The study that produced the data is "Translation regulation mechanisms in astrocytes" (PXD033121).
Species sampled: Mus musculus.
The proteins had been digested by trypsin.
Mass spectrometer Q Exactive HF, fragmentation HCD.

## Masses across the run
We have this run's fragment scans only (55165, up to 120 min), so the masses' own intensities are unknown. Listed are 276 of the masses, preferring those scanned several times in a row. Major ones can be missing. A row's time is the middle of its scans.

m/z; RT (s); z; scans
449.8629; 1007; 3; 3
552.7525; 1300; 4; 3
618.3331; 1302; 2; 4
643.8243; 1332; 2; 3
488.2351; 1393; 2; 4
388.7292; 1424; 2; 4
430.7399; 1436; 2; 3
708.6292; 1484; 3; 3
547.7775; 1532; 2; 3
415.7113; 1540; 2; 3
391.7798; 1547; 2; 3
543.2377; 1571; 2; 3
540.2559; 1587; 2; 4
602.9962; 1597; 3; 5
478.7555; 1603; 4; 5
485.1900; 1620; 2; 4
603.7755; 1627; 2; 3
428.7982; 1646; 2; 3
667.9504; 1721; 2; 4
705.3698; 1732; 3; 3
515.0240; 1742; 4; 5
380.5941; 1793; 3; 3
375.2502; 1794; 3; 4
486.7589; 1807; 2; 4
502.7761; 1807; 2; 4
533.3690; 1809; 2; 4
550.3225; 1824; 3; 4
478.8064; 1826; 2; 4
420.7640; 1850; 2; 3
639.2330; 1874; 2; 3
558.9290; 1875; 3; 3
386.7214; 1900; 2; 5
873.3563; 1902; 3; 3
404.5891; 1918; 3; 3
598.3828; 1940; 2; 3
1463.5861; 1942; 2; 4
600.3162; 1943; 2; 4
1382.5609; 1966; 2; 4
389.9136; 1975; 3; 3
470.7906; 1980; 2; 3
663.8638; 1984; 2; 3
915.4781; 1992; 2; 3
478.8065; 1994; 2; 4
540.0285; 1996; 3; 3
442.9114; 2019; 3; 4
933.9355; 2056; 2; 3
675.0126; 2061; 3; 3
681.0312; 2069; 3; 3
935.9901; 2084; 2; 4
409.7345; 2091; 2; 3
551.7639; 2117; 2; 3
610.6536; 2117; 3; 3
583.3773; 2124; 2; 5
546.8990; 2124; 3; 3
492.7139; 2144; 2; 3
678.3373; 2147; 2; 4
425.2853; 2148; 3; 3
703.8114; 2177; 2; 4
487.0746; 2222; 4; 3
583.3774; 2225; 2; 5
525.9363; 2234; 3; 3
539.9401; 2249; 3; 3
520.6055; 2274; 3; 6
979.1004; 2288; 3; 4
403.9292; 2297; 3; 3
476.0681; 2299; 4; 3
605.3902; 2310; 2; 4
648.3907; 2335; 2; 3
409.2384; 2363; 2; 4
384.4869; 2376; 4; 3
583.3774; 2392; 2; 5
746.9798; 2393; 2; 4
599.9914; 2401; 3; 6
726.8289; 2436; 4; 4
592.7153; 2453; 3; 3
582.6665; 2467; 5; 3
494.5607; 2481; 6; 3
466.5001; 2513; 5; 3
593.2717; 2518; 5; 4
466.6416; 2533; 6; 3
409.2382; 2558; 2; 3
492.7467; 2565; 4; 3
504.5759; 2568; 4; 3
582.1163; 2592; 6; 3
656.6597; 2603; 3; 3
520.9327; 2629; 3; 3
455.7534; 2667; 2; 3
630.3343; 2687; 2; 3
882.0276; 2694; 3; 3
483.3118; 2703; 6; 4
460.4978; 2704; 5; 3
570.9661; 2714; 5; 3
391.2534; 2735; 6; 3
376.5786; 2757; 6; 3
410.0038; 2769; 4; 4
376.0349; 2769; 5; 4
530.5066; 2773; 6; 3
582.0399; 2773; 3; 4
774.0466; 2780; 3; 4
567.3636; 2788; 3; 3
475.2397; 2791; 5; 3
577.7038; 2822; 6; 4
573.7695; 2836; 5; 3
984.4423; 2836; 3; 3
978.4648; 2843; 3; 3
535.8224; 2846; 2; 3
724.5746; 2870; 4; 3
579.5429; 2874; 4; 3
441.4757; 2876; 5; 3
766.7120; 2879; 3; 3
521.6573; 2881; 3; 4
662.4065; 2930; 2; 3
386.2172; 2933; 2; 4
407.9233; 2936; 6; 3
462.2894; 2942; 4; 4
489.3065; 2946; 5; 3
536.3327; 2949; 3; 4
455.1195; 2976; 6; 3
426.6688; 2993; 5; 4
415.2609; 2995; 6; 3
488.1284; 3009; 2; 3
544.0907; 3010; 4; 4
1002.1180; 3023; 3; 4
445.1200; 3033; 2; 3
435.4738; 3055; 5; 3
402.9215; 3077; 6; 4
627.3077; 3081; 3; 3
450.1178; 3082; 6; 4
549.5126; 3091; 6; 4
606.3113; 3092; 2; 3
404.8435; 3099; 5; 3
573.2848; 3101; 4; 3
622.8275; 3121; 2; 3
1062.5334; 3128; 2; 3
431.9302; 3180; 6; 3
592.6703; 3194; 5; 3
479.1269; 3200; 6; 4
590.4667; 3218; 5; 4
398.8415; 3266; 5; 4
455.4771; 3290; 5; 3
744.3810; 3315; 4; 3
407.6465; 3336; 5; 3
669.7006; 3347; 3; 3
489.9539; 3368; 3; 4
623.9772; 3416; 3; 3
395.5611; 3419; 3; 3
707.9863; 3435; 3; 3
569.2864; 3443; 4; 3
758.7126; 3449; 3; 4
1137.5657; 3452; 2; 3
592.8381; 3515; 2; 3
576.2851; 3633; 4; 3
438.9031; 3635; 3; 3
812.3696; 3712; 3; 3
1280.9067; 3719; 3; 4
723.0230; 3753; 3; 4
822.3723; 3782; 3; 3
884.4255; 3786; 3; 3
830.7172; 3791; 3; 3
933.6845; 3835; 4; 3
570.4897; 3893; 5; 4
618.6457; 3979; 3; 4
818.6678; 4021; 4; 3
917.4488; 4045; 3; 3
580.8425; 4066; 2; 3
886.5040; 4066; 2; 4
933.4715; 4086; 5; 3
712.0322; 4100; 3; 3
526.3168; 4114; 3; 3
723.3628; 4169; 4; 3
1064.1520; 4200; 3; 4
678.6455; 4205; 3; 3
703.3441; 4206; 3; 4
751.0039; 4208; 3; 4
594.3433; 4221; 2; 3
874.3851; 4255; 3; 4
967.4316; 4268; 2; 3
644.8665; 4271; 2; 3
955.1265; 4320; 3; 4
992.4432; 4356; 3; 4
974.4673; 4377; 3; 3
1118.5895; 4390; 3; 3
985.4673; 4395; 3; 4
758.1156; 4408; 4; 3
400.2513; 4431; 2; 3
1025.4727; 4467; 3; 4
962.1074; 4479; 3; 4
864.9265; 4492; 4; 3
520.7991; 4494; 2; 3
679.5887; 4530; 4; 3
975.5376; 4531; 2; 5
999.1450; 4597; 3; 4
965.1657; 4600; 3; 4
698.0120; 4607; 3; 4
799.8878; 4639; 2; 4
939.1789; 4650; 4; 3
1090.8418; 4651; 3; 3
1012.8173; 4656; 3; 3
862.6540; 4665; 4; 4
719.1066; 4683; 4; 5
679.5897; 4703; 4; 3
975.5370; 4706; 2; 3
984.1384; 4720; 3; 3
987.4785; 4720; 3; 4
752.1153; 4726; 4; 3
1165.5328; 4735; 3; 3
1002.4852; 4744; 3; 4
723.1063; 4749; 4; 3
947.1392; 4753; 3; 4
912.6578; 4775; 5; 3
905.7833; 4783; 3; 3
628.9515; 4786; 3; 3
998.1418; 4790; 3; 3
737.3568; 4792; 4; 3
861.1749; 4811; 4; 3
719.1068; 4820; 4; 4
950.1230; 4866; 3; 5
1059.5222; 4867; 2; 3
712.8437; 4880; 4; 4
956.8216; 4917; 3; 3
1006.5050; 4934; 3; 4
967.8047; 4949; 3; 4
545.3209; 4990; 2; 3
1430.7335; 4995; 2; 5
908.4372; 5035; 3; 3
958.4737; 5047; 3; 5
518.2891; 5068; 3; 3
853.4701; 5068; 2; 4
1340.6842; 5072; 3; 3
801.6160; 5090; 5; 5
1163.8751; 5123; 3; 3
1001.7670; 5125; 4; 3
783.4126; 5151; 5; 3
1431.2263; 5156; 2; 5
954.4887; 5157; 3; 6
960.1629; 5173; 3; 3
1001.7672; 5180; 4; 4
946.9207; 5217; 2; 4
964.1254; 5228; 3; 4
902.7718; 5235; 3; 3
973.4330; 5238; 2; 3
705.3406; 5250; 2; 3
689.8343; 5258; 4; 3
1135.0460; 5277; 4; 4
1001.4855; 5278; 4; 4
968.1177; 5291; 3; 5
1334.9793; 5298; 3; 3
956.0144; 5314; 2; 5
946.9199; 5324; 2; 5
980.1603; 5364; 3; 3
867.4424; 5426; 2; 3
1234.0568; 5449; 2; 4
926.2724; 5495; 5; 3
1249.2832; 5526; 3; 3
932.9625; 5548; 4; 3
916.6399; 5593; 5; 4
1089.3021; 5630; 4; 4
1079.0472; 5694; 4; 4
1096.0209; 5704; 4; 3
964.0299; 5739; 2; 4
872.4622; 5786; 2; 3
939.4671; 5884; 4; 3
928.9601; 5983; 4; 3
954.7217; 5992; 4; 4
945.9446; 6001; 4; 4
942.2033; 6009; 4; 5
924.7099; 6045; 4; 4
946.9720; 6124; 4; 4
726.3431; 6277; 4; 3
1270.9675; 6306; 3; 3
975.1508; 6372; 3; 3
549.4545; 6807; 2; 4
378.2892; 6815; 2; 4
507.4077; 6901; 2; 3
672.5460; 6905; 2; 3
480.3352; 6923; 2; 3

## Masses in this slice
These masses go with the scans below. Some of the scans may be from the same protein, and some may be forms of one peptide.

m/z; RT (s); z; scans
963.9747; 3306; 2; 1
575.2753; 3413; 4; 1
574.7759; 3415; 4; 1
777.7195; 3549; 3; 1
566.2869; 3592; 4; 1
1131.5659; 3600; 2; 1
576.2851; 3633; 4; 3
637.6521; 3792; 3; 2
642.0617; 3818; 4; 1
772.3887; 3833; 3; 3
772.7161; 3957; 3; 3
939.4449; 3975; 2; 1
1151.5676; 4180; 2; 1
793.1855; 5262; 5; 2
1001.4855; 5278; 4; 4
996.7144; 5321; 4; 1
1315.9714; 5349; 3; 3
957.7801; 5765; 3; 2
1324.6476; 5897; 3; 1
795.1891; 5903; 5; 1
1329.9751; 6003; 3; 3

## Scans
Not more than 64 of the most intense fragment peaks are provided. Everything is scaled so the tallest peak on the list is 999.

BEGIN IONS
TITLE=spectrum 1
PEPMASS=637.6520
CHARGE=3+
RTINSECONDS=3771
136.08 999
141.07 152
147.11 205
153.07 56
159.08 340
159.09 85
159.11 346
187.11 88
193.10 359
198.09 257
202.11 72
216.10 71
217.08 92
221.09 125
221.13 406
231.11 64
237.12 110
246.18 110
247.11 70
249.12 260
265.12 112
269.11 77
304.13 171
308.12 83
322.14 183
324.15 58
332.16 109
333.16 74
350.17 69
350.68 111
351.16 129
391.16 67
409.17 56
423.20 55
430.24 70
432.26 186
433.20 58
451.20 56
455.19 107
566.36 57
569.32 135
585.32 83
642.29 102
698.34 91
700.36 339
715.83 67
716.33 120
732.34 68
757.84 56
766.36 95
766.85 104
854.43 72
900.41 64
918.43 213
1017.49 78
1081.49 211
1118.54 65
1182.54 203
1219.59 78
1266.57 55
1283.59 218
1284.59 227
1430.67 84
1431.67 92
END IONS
Annotated peaks: none made
Possible identities: unassigned

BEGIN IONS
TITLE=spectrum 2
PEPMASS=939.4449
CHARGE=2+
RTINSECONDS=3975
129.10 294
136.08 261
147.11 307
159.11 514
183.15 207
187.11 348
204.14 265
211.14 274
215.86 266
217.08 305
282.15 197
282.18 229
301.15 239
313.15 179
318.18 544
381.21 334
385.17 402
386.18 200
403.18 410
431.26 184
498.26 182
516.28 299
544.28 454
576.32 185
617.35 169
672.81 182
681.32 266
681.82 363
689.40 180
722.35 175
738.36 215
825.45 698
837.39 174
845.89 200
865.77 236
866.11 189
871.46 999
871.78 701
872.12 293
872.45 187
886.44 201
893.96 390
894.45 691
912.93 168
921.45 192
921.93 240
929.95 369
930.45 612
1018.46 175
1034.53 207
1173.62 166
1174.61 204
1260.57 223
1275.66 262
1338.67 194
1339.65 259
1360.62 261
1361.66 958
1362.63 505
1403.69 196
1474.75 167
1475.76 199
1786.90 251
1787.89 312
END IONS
Annotated peaks: none made
Possible identities: unassigned

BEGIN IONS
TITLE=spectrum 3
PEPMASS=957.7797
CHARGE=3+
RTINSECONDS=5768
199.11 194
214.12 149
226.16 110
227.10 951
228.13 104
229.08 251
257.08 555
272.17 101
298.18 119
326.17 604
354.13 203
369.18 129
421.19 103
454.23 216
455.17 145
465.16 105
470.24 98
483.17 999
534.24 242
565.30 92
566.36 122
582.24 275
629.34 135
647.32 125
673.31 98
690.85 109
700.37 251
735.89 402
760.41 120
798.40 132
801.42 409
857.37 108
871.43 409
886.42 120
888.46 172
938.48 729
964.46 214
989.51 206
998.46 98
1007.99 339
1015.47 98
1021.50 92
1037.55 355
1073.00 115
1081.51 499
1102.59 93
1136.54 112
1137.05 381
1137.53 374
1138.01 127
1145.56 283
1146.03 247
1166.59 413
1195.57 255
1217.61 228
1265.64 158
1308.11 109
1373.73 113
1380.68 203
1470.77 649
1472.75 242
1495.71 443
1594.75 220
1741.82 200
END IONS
Annotated peaks:
ion	m/z
y2+	272.17
y5+	629.34
y6+	700.37
y7+	801.42
y8+	938.48
y9+	1037.55
y10+	1166.59
y11+	1265.64
y12+	1380.68
y12++	690.85
y13+	1495.71
y14+	1594.75
y15+	1741.82
y15++	871.43
y16++	964.46
y17++	1007.99
y18++	1081.51
y19++	1145.56
y22++	1308.11
b2+	257.08
b3+	354.13
b4+	483.17
b5+	582.24
b7+	857.37
y18-NH3++	1073.00
y19-H2O++	1136.54
y19-NH3++	1137.05
b4-H2O+	465.16
a2+	229.08
a4+	455.17
internal PE-CO	199.11
internal PE	227.10
internal VQ	228.13
internal PEV	326.17
internal PEVQ	454.23
Possible identities:
  [+26.0157]-DDPEVQFSWFVDDVEVHTAQTQPR 85%
Source protein: Ig gamma-1 chain C region secreted form (Ighg1, P01868)

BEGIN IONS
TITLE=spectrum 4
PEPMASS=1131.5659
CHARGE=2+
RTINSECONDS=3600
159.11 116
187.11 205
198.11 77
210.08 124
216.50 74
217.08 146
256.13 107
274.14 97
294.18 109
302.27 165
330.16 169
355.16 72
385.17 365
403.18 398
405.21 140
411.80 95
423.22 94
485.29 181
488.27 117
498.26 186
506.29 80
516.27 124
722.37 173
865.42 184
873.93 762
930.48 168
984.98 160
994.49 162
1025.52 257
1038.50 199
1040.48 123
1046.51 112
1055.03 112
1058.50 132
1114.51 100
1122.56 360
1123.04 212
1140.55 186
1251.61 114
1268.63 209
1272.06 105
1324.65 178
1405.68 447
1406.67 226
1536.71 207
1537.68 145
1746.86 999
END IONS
Annotated peaks:
ion	m/z
y2+	294.18
y3+	423.22
y6+	722.37
y8+	1025.52
y10+	1268.63
y11+	1405.68
y12+	1536.71
y14+	1746.86
y14++	873.93
y15++	930.48
y17++	1038.50
b2+	187.11
b3+	274.14
b4+	403.18
b5+	516.27
b9+	994.49
b10+	1122.56
b17++	984.98
b18++	1058.50
y3-H2O+	405.21
y10-NH3+	1251.61
y14-NH3++	865.42
b3-H2O+	256.13
b4-H2O+	385.17
b5-H2O+	498.26
a2+	159.11
a5+	488.27
precursor-NH3++	1123.04
internal SE	217.08
internal SEL	330.16
Possible identities:
  SVSELPIMHQDW[+3.9949]LNGKEFK 85%
Source protein: Ig gamma-1 chain C region secreted form (Ighg1, P01868)

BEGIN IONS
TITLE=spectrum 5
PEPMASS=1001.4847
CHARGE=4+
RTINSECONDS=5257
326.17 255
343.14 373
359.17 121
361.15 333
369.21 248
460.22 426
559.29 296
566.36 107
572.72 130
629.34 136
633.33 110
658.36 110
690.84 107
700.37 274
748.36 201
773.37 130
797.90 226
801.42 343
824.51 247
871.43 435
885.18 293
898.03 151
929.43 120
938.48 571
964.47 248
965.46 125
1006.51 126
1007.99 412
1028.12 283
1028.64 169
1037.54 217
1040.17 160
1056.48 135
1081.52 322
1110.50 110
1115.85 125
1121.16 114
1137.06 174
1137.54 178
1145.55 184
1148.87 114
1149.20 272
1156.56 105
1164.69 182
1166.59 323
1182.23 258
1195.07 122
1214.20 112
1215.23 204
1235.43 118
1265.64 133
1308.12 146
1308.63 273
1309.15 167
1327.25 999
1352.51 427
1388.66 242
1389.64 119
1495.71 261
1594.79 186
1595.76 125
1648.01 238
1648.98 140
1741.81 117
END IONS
Annotated peaks:
ion	m/z
y5+	629.34
y6+	700.37
y7+	801.42
y8+	938.48
y9+	1037.54
y10+	1166.59
y11+	1265.64
y11++	633.33
y12++	690.84
y13+	1495.71
y13++	748.36
y14+	1594.79
y14++	797.90
y15++	871.43
y16++	964.47
y17++	1007.99
y18++	1081.52
y19++	1145.55
y20++	1195.07
y22++	1308.12
y28+++	1115.85
y29+++	1148.87
b3+	361.15
b4+	460.22
b5+	559.29
b6+	658.36
b7+	773.37
b12+	1388.66
b3-H2O+	343.14
internal PEV	326.17
internal C[+57.0215]VV	359.17
y29+++ iso1	1149.20
y22++ iso1	1308.63
Possible identities:
  VTC[+57.0215]VVVDISKD[+57.0215]DPEVQFSWFVDDVEVHTAQTQPR 25%
  VTC[+57.0215]VVVDISKDD[+57.0215]PEVQFSWFVDDVEVHTAQTQPR 25%
  VTC[+57.0215]VVVDISK[+57.0215]DDPEVQFSWFVDDVEVHTAQTQPR 15%
  VTC[+57.0215]VVVD[+57.0215]ISKDDPEVQFSWFVDDVEVHTAQTQPR 10%
Source protein: Ig gamma-1 chain C region secreted form (Ighg1, P01868), if the peptide is right

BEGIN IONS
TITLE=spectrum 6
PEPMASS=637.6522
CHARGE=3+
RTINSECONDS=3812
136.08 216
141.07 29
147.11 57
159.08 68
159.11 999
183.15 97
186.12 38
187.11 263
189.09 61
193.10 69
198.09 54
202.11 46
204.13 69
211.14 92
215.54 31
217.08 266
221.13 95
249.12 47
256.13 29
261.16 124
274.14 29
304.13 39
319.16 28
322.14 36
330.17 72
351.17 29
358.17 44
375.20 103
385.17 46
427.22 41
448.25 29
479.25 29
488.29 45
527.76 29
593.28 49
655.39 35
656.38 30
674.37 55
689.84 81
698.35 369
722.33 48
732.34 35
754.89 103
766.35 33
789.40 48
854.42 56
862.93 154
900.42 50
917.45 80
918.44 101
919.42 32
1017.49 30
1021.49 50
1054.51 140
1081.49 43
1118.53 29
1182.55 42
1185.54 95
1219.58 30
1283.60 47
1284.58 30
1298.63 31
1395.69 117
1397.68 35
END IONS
Annotated peaks: none made
Possible identities: unassigned

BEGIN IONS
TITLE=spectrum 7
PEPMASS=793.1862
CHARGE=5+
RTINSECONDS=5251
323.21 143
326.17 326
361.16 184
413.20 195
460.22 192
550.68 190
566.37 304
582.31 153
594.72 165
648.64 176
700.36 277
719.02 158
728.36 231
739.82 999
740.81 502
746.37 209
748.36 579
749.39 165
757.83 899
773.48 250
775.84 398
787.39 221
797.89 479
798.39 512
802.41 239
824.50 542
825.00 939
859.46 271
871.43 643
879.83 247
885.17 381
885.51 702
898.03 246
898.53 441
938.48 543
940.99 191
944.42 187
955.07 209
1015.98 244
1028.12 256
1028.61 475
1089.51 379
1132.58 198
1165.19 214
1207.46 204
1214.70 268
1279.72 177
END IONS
Annotated peaks:
ion	m/z
y6+	700.36
y8+	938.48
y13++	748.36
y14++	797.89
y15++	871.43
y16+++	648.64
y17++	1015.98
y18++	1089.51
b3+	361.16
b4+	460.22
internal PEV	326.17
y14++ iso1	798.39
Possible identities:
  VTC[+57.0215]VVVDISKDDPEVQFSW[+15.9949]FVDDVEVHTAQTQPR 40%
Source protein: Ig gamma-1 chain C region secreted form (Ighg1, P01868), if the peptide is right

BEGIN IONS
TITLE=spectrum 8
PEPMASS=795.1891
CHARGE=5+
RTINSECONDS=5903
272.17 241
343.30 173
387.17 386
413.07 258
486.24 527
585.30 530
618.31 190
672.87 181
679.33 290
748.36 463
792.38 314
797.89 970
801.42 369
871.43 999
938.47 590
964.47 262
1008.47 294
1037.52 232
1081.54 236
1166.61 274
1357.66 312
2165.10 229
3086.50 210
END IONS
Annotated peaks:
ion	m/z
y2+	272.17
y7+	801.42
y8+	938.47
y13++	748.36
y14++	797.89
y15++	871.43
y16++	964.47
b3+	387.17
b4+	486.24
b5+	585.30
b12+	1357.66
b12++	679.33
b14++	792.38
Possible identities:
  [+26.0157]-VTC[+57.0215]VVVDISKDDPEVQFSWFVDDVEVHTAQTQPR 40%
Source protein: Ig gamma-1 chain C region secreted form (Ighg1, P01868), if the peptide is right

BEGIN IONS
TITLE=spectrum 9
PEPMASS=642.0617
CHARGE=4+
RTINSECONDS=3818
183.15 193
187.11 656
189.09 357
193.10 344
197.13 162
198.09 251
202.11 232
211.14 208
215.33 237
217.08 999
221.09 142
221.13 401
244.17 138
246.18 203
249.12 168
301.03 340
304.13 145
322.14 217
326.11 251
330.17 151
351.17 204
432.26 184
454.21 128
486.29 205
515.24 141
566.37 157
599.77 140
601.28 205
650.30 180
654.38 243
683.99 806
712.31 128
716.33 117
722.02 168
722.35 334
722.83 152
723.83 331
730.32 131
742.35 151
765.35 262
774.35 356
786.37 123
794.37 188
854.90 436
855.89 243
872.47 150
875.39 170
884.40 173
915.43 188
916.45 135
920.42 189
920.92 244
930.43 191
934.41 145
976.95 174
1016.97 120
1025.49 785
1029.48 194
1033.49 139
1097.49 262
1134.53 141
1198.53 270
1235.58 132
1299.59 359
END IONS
Annotated peaks:
ion	m/z
y2+	326.11
y3+	454.21
y4+	601.28
y5+	730.32
y7+	915.43
y8+	1029.48
y8++	515.24
y11++	722.35
y12++	786.37
y13++	854.90
y14++	920.42
y15++	976.95
y16++	1025.49
y16+++	683.99
b2+	187.11
y5-H2O+	712.31
y16-NH3++	1016.97
internal SEL	330.17
y14++ iso1	920.92
Possible identities:
  SVSELPIMHQDWLNGKEFKC[+47.9847]R 90%
Source protein: Ig gamma-1 chain C region secreted form (Ighg1, P01868)

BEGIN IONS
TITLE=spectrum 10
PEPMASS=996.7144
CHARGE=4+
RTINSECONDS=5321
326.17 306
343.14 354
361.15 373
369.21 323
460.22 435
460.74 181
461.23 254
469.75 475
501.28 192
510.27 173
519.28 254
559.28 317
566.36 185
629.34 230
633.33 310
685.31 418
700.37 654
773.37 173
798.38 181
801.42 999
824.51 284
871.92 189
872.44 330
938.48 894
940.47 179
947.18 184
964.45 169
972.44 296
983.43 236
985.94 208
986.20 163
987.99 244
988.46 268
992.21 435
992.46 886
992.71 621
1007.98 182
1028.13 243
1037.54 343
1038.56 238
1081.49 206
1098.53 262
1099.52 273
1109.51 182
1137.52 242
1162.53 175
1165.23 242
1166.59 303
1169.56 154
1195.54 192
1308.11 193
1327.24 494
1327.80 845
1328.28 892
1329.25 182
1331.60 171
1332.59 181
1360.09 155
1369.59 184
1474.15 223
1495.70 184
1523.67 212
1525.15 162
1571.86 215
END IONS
Compared with scan 3, this peptide measures about 1112.51 Da heavier. Shared peaks include scan 3's y7+, y8+, y9+, y10+, y13+, y16++, y17++ and y22++. Shifted by that mass: that scan's b2+ to 1369.59 (b12+ here).
Annotated peaks:
ion	m/z
y4+	501.28
y5+	629.34
y6+	700.37
y7+	801.42
y8+	938.48
y8++	469.75
y9+	1037.54
y9++	519.28
y10+	1166.59
y11++	633.33
y13+	1495.70
y16++	964.45
y17++	1007.98
y22++	1308.11
y22+++	872.44
y28+++	1109.51
b3+	361.15
b4+	460.22
b5+	559.28
b7+	773.37
b12+	1369.59
b12++	685.31
b20++	1195.54
b23++	1360.09
b25++	1474.15
b26++	1523.67
y8-H2O++	460.74
y8-NH3++	461.23
y9-H2O++	510.27
b3-H2O+	343.14
precursor-H2O++++	992.21
precursor-NH3++++	992.46
internal PEV	326.17
precursor-NH3++++ iso1	992.71
Possible identities:
  VTC[+57.0215]VVVDISKDDPEVQFSWFVDDVEVHTAQTQPR with a calcium ion in place of two protons (+37.947 Da) (unlocalised) 90%
Source protein: Ig gamma-1 chain C region secreted form (Ighg1, P01868)

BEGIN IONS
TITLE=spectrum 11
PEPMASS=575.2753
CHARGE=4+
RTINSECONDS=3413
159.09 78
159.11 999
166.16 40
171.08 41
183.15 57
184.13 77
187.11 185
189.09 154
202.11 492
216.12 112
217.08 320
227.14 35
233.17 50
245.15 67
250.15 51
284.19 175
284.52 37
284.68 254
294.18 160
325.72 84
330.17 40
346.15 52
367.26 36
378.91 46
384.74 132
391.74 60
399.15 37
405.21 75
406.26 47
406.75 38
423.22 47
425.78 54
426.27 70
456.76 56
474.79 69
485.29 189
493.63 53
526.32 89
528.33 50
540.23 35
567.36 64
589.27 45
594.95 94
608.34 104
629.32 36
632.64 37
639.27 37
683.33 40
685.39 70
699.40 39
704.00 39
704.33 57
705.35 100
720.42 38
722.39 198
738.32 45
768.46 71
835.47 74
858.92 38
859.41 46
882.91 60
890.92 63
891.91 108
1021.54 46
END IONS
Annotated peaks: none made
Possible identities: unidentified

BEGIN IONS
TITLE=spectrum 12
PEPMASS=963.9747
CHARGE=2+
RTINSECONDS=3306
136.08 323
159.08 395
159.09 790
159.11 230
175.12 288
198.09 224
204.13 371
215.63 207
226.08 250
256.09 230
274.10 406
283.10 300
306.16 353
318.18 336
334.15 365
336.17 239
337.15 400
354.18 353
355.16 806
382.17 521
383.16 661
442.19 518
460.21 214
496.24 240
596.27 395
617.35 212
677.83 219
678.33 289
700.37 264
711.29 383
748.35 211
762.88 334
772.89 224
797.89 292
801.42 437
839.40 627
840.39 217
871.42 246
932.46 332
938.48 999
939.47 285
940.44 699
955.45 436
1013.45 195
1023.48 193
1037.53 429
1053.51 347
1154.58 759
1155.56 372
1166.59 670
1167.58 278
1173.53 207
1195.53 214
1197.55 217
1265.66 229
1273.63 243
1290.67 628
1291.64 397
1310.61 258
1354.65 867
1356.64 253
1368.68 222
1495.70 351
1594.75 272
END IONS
Annotated peaks:
ion	m/z
y2+	204.13
y3+	318.18
y5+	617.35
y11+	1354.65
y11++	677.83
b4+	460.21
b11+	1310.61
b4-H2O+	442.19
precursor-NH3++	955.45
imm. W	159.09
y11++ iso1	678.33
Possible identities:
  [+57.0215]-SVSELPIM[+15.9949]HQDWLNGK 30%
  SVSE[+57.0215]LPIM[+15.9949]HQDWLNGK 10%
Source protein: Ig gamma-1 chain C region secreted form (Ighg1, P01868), if the peptide is right

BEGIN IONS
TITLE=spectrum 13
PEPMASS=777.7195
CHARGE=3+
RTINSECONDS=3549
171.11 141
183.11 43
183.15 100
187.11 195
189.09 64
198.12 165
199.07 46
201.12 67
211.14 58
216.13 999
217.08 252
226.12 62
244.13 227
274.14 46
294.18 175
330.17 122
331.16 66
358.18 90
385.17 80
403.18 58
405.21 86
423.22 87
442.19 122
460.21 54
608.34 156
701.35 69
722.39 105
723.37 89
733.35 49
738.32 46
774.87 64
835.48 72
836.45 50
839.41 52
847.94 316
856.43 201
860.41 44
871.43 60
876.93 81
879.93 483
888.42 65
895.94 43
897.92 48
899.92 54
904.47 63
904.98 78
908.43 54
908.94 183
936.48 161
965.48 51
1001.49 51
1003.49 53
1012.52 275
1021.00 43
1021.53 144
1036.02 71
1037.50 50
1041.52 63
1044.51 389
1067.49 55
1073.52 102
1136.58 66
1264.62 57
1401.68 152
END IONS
Compared with scan 4, this peptide measures about 69.02 Da heavier. The peaks in common include that scan's y2+, y3+ and y6+.
Annotated peaks:
ion	m/z
y2+	294.18
y3+	423.22
y5+	608.34
y6+	722.39
y7+	835.48
y8+	1021.53
y9+	1136.58
y10+	1264.62
y11+	1401.68
y11++	701.35
y12++	774.87
y14++	879.93
y15++	936.48
y17++	1044.51
b2+	244.13
b3+	331.16
b4+	460.21
y3-H2O+	405.21
y14-CH4SO++	847.94
y14-NH3++	871.43
y17-CH4SO++	1012.52
y17-NH3++	1036.02
b2-H2O+	226.12
b4-H2O+	442.19
a2+	216.13
internal LP-CO	183.15
internal VS	187.11
internal SE-CO	189.09
internal SE-H2O	199.07
internal LP	211.14
internal SE	217.08
internal SEL	330.17
internal PIM[+15.9949]	358.18
internal PIM[+15.9949]HQD	738.32
Possible identities:
  [+57.0215]-SVSELPIM[+15.9949]HQDWLNGKEFK 65%
Source protein: Ig gamma-1 chain C region secreted form (Ighg1, P01868), if the peptide is right

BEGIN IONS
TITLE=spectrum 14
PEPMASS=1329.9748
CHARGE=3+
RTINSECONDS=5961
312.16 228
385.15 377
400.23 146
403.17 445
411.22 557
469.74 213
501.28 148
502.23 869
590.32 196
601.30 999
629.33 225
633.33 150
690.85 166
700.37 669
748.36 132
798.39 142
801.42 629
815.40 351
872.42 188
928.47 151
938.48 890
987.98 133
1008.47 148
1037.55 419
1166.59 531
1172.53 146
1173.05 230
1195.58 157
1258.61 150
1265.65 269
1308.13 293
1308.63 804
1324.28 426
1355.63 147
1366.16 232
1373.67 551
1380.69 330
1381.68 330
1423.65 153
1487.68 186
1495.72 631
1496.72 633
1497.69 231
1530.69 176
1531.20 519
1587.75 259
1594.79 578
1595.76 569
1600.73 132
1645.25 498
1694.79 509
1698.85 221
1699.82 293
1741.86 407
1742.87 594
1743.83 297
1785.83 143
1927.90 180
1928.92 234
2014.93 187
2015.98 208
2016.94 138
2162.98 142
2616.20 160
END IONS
Against scan 10, this peptide measures about 4.07 Da heavier. Recurring here: scan 10's y7+, y8+, y8++, y9+, y10+, y11++, y13+ and y22++. Shifted by that mass: that scan's b12+ to 1373.67.
Annotated peaks:
ion	m/z
y3+	400.23
y4+	501.28
y5+	629.33
y7+	801.42
y8+	938.48
y8++	469.74
y9+	1037.55
y10+	1166.59
y11+	1265.65
y11++	633.33
y12+	1380.69
y12++	690.85
y13+	1495.72
y13++	748.36
y14+	1594.79
y15+	1741.86
y16+	1927.90
y17+	2014.93
y22++	1308.13
y26++	1530.69
y30++	1743.83
b3+	403.17
b4+	502.23
b5+	601.30
b6+	700.37
b7+	815.40
b8+	928.47
b12+	1373.67
b15+	1698.85
b3-H2O+	385.15
b12-H2O+	1355.63
b31-H2O++	1785.83
precursor-NH3+++	1324.28
y22++ iso1	1308.63
y12+ iso1	1381.68
y13+ iso1	1496.72
y26++ iso1	1531.20
y15+ iso1	1742.87
y16+ iso1	1928.92
Possible identities:
  [+42.0106]-VTC[+57.0215]VVVDISKDDPEVQFSWFVDDVEVHTAQTQPR 85%
Source protein: Ig gamma-1 chain C region secreted form (Ighg1, P01868)

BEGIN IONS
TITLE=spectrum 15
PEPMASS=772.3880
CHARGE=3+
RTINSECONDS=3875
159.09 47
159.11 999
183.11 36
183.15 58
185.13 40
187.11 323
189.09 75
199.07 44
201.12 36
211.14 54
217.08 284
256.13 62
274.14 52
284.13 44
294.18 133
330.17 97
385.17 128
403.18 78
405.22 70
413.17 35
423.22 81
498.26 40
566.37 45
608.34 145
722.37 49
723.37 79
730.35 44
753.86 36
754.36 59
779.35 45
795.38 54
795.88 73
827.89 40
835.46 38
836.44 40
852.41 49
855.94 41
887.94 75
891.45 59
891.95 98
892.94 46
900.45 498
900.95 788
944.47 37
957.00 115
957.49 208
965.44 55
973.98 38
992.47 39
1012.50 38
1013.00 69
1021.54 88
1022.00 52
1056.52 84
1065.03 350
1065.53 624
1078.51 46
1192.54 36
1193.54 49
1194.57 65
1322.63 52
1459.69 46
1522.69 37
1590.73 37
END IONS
Annotated peaks:
ion	m/z
y2+	294.18
y3+	423.22
y5+	608.34
y7+	835.46
y12++	795.38
y14++	900.45
y15++	957.00
y17++	1065.03
b2+	187.11
b3+	274.14
b4+	403.18
y3-H2O+	405.22
y14-H2O++	891.45
y16-H2O++	1012.50
y16-NH3++	1013.00
y17-NH3++	1056.52
b3-H2O+	256.13
b4-H2O+	385.17
b5-H2O+	498.26
a2+	159.11
internal LP-CO	183.15
internal SE-CO	189.09
internal SE-H2O	199.07
internal LP	211.14
internal SE	217.08
internal SEL	330.17
internal PIM[+57.0215]HQD	779.35
imm. W	159.09
y12++ iso1	795.88
y14-H2O++ iso1	891.95
y14++ iso1	900.95
y15++ iso1	957.49
y17++ iso1	1065.53
Possible identities:
  SVSELPIM[+57.0215]HQDWLNGKEFK 30%
  SVSELPIMHQD[+57.0215]WLNGKEFK 30%
  SVSELPIMH[+57.0215]QDWLNGKEFK 15%
Source protein: Ig gamma-1 chain C region secreted form (Ighg1, P01868), if the peptide is right

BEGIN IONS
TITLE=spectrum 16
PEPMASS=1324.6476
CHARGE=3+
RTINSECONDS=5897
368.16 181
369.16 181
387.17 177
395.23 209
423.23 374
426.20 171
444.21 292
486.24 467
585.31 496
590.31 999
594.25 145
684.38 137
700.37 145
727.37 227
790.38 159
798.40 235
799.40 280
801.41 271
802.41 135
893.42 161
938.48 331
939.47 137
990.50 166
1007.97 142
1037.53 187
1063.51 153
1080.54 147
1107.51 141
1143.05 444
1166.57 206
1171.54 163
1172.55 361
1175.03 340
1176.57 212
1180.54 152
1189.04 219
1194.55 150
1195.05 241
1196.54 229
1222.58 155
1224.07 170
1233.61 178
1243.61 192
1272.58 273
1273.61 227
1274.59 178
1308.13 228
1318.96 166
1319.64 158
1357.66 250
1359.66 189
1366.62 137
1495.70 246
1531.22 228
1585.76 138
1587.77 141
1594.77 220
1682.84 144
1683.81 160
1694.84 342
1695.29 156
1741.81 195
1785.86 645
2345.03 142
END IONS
Annotated peaks:
ion	m/z
y6+	700.37
y7+	801.41
y8+	938.48
y9+	1037.53
y10+	1166.57
y13+	1495.70
y14+	1594.77
y17++	1007.97
y22++	1308.13
b3+	387.17
b4+	486.24
b5+	585.31
b6+	684.38
b7+	799.40
b12+	1357.66
b15+	1682.84
b3-H2O+	369.16
b19-NH3++	1107.51
precursor-NH3+++	1318.96
Possible identities:
  [+26.0157]-VTC[+57.0215]VVVDISKDDPEVQFSWFVDDVEVHTAQTQPR 40%
Source protein: Ig gamma-1 chain C region secreted form (Ighg1, P01868), if the peptide is right

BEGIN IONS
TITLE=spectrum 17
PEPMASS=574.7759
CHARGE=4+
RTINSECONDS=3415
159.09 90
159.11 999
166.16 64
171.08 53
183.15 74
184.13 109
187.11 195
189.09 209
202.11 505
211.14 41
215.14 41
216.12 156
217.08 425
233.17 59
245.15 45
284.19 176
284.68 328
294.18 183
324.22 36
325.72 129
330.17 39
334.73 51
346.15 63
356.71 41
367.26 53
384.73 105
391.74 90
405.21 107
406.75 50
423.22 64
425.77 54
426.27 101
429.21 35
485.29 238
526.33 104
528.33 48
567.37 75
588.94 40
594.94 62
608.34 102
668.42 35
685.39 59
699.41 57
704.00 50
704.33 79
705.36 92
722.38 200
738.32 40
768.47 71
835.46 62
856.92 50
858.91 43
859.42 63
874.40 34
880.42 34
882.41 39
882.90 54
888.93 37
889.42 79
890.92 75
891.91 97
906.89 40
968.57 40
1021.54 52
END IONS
Annotated peaks:
ion	m/z
y2+	294.18
y3+	423.22
y5+	608.34
y6+	722.38
y7+	835.46
y8+	1021.54
y14++	890.92
y17+++	704.00
b2+	187.11
y3-H2O+	405.21
y6-NH3+	705.36
y14-NH3++	882.41
a2+	159.11
internal SEL	330.17
imm. W	159.09
y17+++ iso1	704.33
y14-NH3++ iso1	882.90
Possible identities:
  SVSELPIMHQDWLNGKEFK + a potassium ion in place of a proton (+37.956 Da) (site open) 40%
Source protein: Ig gamma-1 chain C region secreted form (Ighg1, P01868), if the peptide is right

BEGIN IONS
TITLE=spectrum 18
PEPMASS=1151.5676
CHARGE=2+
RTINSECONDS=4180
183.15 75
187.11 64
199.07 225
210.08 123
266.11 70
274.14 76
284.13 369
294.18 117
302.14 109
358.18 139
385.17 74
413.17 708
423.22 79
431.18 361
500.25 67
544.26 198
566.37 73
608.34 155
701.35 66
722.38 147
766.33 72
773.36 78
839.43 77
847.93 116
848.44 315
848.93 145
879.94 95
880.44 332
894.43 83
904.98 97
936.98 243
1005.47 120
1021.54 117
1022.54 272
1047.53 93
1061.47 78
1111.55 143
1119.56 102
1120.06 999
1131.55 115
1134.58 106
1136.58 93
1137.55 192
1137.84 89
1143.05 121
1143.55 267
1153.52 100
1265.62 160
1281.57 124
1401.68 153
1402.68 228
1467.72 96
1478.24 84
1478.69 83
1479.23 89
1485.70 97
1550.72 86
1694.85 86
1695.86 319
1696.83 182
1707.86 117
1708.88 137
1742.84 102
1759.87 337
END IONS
Against scan 4, the neutral mass is about 40.00 Da heavier. Recurring here: that scan's y2+, y3+ and y6+.
Annotated peaks:
ion	m/z
y2+	294.18
y3+	423.22
y5+	608.34
y6+	722.38
y8+	1021.54
y9+	1136.58
y11+	1401.68
y11++	701.35
y14++	879.94
b3+	302.14
b4+	431.18
b5+	544.26
b11+	1281.57
y9-NH3+	1119.56
y14-CH4SO++	847.93
b3-H2O+	284.13
b4-H2O+	413.17
a2+	187.11
a3+	274.14
precursor-NH3++	1143.05
internal PIM[+15.9949]	358.18
y11+ iso1	1402.68
Possible identities:
  [+27.9949]-SVSELPIM[+15.9949]HQDWLNGKEFK 55%
  SVS[+27.9949]ELPIM[+15.9949]HQDWLNGKEFK 30%
Source protein: Ig gamma-1 chain C region secreted form (Ighg1, P01868)

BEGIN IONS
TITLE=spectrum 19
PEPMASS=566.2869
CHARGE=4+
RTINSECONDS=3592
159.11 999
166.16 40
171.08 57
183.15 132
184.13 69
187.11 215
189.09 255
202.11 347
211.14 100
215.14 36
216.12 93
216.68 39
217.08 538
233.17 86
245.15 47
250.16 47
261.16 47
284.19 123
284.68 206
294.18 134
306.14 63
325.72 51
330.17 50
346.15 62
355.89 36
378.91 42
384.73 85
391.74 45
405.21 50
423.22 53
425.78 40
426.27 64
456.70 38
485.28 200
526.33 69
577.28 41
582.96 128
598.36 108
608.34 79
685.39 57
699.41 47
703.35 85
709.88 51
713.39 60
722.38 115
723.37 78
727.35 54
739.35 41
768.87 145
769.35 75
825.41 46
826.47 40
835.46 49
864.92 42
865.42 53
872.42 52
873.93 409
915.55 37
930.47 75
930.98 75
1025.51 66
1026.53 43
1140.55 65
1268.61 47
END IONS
The same neutral mass as scan 4, at another charge and at about the same time. Recurring here: scan 4's b2+, y2+, y3+, y6+, y10+, y14++ and y15++.
Annotated peaks:
ion	m/z
y2+	294.18
y3+	423.22
y5+	608.34
y6+	722.38
y7+	835.46
y9+	1140.55
y10+	1268.61
y11++	703.35
y12++	768.87
y13++	825.41
y14++	873.93
y14+++	582.96
y15++	930.47
b2+	187.11
y3-H2O+	405.21
y14-H2O++	864.92
y14-NH3++	865.42
a2+	159.11
internal LP-CO	183.15
internal SE-CO	189.09
internal LP	211.14
internal SE	217.08
internal SEL	330.17
Possible identities:
  SVSELPIMHQDW[+3.9949]LNGKEFK 85%
Source protein: Ig gamma-1 chain C region secreted form (Ighg1, P01868)

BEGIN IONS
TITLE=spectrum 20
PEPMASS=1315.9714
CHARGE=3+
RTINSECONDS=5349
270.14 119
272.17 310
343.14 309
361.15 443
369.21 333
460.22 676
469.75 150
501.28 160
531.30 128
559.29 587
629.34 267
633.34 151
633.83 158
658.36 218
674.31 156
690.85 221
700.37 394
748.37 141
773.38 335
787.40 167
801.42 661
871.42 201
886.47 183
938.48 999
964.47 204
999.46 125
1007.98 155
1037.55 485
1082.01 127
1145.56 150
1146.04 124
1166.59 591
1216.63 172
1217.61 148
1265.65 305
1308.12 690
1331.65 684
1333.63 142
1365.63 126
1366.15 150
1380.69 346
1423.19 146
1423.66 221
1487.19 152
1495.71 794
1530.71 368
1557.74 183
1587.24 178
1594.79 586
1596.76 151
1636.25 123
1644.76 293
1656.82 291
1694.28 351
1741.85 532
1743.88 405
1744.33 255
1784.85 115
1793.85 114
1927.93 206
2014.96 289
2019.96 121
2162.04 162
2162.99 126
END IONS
Compared with scan 10, this peptide measures about 37.94 Da lighter. Shared peaks include scan 10's y8++, y9+, y10+, y11++, y13+, y16++, y17++ and y22++. Moved by the same mass: scan 10's b12+ to 1331.65.
Annotated peaks:
ion	m/z
y2+	272.17
y4+	501.28
y5+	629.34
y6+	700.37
y7+	801.42
y8+	938.48
y8++	469.75
y9+	1037.55
y10+	1166.59
y11+	1265.65
y11++	633.34
y12+	1380.69
y12++	690.85
y13+	1495.71
y13++	748.37
y14+	1594.79
y15+	1741.85
y15++	871.42
y16+	1927.93
y16++	964.47
y17+	2014.96
y17++	1007.98
y18+	2162.04
y19++	1145.56
y22++	1308.12
y23++	1365.63
y25++	1487.19
y26++	1530.71
y27++	1587.24
y28++	1644.76
y29++	1694.28
b3+	361.15
b4+	460.22
b5+	559.29
b6+	658.36
b7+	773.38
b8+	886.47
b11+	1216.63
b12+	1331.65
b14+	1557.74
b15+	1656.82
b16+	1784.85
y17-NH3++	999.46
y28-NH3++	1636.25
b3-H2O+	343.14
a5+	531.30
y11++ iso1	633.83
Possible identities:
  VTC[+57.0215]VVVDISKDDPEVQFSWFVDDVEVHTAQTQPR 99%
Source protein: Ig gamma-1 chain C region secreted form (Ighg1, P01868)

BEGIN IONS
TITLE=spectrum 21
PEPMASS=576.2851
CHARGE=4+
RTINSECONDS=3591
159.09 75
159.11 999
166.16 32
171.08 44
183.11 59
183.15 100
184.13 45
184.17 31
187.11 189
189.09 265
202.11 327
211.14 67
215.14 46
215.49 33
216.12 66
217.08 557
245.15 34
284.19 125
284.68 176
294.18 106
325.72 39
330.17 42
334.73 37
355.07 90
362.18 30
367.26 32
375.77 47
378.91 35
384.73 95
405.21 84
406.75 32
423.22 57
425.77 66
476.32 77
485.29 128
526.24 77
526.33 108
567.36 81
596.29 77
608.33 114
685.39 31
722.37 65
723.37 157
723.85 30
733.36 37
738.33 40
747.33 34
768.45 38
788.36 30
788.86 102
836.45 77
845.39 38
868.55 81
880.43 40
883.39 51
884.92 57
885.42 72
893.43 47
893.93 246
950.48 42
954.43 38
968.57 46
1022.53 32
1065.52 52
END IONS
Annotated peaks: none made
Possible identities: no confident match

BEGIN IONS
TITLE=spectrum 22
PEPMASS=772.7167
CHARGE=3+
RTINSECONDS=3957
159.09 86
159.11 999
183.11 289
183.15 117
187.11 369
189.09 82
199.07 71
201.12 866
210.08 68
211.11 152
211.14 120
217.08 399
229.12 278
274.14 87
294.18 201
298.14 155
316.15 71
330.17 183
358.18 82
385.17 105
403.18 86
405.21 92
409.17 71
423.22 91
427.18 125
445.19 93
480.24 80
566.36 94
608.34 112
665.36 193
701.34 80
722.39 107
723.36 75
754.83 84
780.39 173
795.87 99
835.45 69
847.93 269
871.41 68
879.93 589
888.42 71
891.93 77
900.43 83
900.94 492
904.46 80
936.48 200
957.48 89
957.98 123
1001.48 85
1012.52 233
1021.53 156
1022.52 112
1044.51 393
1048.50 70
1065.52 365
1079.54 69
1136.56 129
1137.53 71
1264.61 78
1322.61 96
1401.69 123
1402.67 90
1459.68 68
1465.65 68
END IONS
Relative to scan 19, the neutral mass is about 54.01 Da heavier. Recurring here: scan 19's y2+, y3+, y5+, y6+ and y7+.
Annotated peaks:
ion	m/z
y2+	294.18
y3+	423.22
y5+	608.34
y6+	722.39
y7+	835.45
y8+	1021.53
y9+	1136.56
y11+	1401.69
y11++	701.34
y14++	879.93
y15++	936.48
y17++	1044.51
b2+	229.12
b3+	316.15
b4+	445.19
y3-H2O+	405.21
y14-CH4SO++	847.93
y14-NH3++	871.41
y17-CH4SO++	1012.52
b2-H2O+	211.11
b3-H2O+	298.14
b4-H2O+	427.18
a2+	201.12
internal SEL	330.17
internal PIM[+15.9949]	358.18
imm. W	159.09
Possible identities:
  [+42.0106]-SVSELPIM[+15.9949]HQDWLNGKEFK 75%
Source protein: Ig gamma-1 chain C region secreted form (Ighg1, P01868), if the peptide is right

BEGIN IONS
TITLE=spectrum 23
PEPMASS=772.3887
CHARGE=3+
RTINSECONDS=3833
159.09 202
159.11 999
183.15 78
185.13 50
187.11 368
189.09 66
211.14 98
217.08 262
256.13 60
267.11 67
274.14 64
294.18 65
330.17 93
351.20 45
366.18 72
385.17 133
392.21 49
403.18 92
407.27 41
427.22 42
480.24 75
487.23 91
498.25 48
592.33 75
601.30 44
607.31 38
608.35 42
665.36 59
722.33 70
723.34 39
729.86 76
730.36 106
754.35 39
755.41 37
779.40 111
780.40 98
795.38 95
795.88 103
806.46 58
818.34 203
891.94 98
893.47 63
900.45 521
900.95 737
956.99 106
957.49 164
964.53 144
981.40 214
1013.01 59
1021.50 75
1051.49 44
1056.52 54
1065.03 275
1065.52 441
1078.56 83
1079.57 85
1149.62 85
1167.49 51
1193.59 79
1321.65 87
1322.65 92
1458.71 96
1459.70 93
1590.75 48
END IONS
Against scan 19, the neutral mass is about 53.03 Da heavier. Recurring here: that scan's b2+ and y2+. Moved by the same mass, divided by the ion's charge: scan 19's y9+ to 1193.59, y10+ to 1321.65, y11++ to 729.86, y12++ to 795.38, y14++ to 900.45.
Annotated peaks:
ion	m/z
y2+	294.18
y3+	480.24
y4+	608.35
y5+	665.36
y6+	779.40
y8+	1078.56
y9+	1193.59
y10+	1321.65
y11+	1458.71
y11++	729.86
y12++	795.38
y14++	900.45
y15++	956.99
y17++	1065.03
b2+	187.11
b3+	274.14
b4+	403.18
y14-NH3++	891.94
y17-NH3++	1056.52
b3-H2O+	256.13
b4-H2O+	385.17
b5-H2O+	498.25
a2+	159.11
internal LP-CO	183.15
internal SE-CO	189.09
internal LP	211.14
internal SE	217.08
internal SEL	330.17
internal SELP	427.22
internal PIMHQD	722.33
imm. W	159.09
y11++ iso1	730.36
y12++ iso1	795.88
y14++ iso1	900.95
y15++ iso1	957.49
y17++ iso1	1065.52
y8+ iso1	1079.57
y10+ iso1	1322.65
Possible identities:
  SVSELPIMHQDWLNGKE[+57.0215]FK 60%
  SVSELPIMHQDWLNGKEFK[+57.0215] 10%
Source protein: Ig gamma-1 chain C region secreted form (Ighg1, P01868), if the peptide is right

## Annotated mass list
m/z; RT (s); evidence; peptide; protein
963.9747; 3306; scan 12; [+57.0215]-SVSELPIM[+15.9949]HQDWLNGK (only a guess); Ighg1, if the peptide is right
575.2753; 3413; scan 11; unlabelled; -
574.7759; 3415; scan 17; SVSELPIMHQDWLNGKEFK, carrying a potassium ion in place of a proton (+37.956 Da) at an undetermined site (only a guess); Ighg1, if the peptide is right
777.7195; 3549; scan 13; [+57.0215]-SVSELPIM[+15.9949]HQDWLNGKEFK (uncertain); Ighg1, if the peptide is right
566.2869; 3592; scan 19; SVSELPIMHQDW[+3.9949]LNGKEFK; Ighg1
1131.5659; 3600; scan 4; SVSELPIMHQDW[+3.9949]LNGKEFK; Ighg1
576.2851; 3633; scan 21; unlabelled; -
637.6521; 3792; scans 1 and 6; unlabelled; -
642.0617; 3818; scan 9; SVSELPIMHQDWLNGKEFKC[+47.9847]R; Ighg1
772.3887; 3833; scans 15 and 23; SVSELPIMHQDWLNGKE[+57.0215]FK (uncertain); Ighg1, if the peptide is right
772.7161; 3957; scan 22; [+42.0106]-SVSELPIM[+15.9949]HQDWLNGKEFK (uncertain); Ighg1, if the peptide is right
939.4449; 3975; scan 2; unlabelled; -
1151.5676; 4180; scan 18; [+27.9949]-SVSELPIM[+15.9949]HQDWLNGKEFK (site uncertain); Ighg1
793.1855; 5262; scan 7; VTC[+57.0215]VVVDISKDDPEVQFSW[+15.9949]FVDDVEVHTAQTQPR (only a guess); Ighg1, if the peptide is right
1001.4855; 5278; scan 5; VTC[+57.0215]VVVDISKD[+57.0215]DPEVQFSWFVDDVEVHTAQTQPR (only a guess); Ighg1, if the peptide is right
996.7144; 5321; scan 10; VTC[+57.0215]VVVDISKDDPEVQFSWFVDDVEVHTAQTQPR plus a calcium ion in place of two protons (+37.947 Da), site not determined; Ighg1
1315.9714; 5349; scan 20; VTC[+57.0215]VVVDISKDDPEVQFSWFVDDVEVHTAQTQPR; Ighg1
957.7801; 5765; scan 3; [+26.0157]-DDPEVQFSWFVDDVEVHTAQTQPR; Ighg1
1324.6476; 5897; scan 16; [+26.0157]-VTC[+57.0215]VVVDISKDDPEVQFSWFVDDVEVHTAQTQPR (only a guess); Ighg1, if the peptide is right
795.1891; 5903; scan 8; [+26.0157]-VTC[+57.0215]VVVDISKDDPEVQFSWFVDDVEVHTAQTQPR (only a guess); Ighg1, if the peptide is right
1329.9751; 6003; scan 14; [+42.0106]-VTC[+57.0215]VVVDISKDDPEVQFSWFVDDVEVHTAQTQPR; Ighg1

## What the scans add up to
- Scans 3, 4, 9, 10, 14, 18, 19 and 20: 4 peptides of Ig gamma-1 chain C region secreted form (Ighg1, P01868). These scans cover residues 136-169 and 179-199 of its 324 residues. Scans 5, 7, 8, 12, 13, 15, 16, 17, 22 and 23 may belong here too.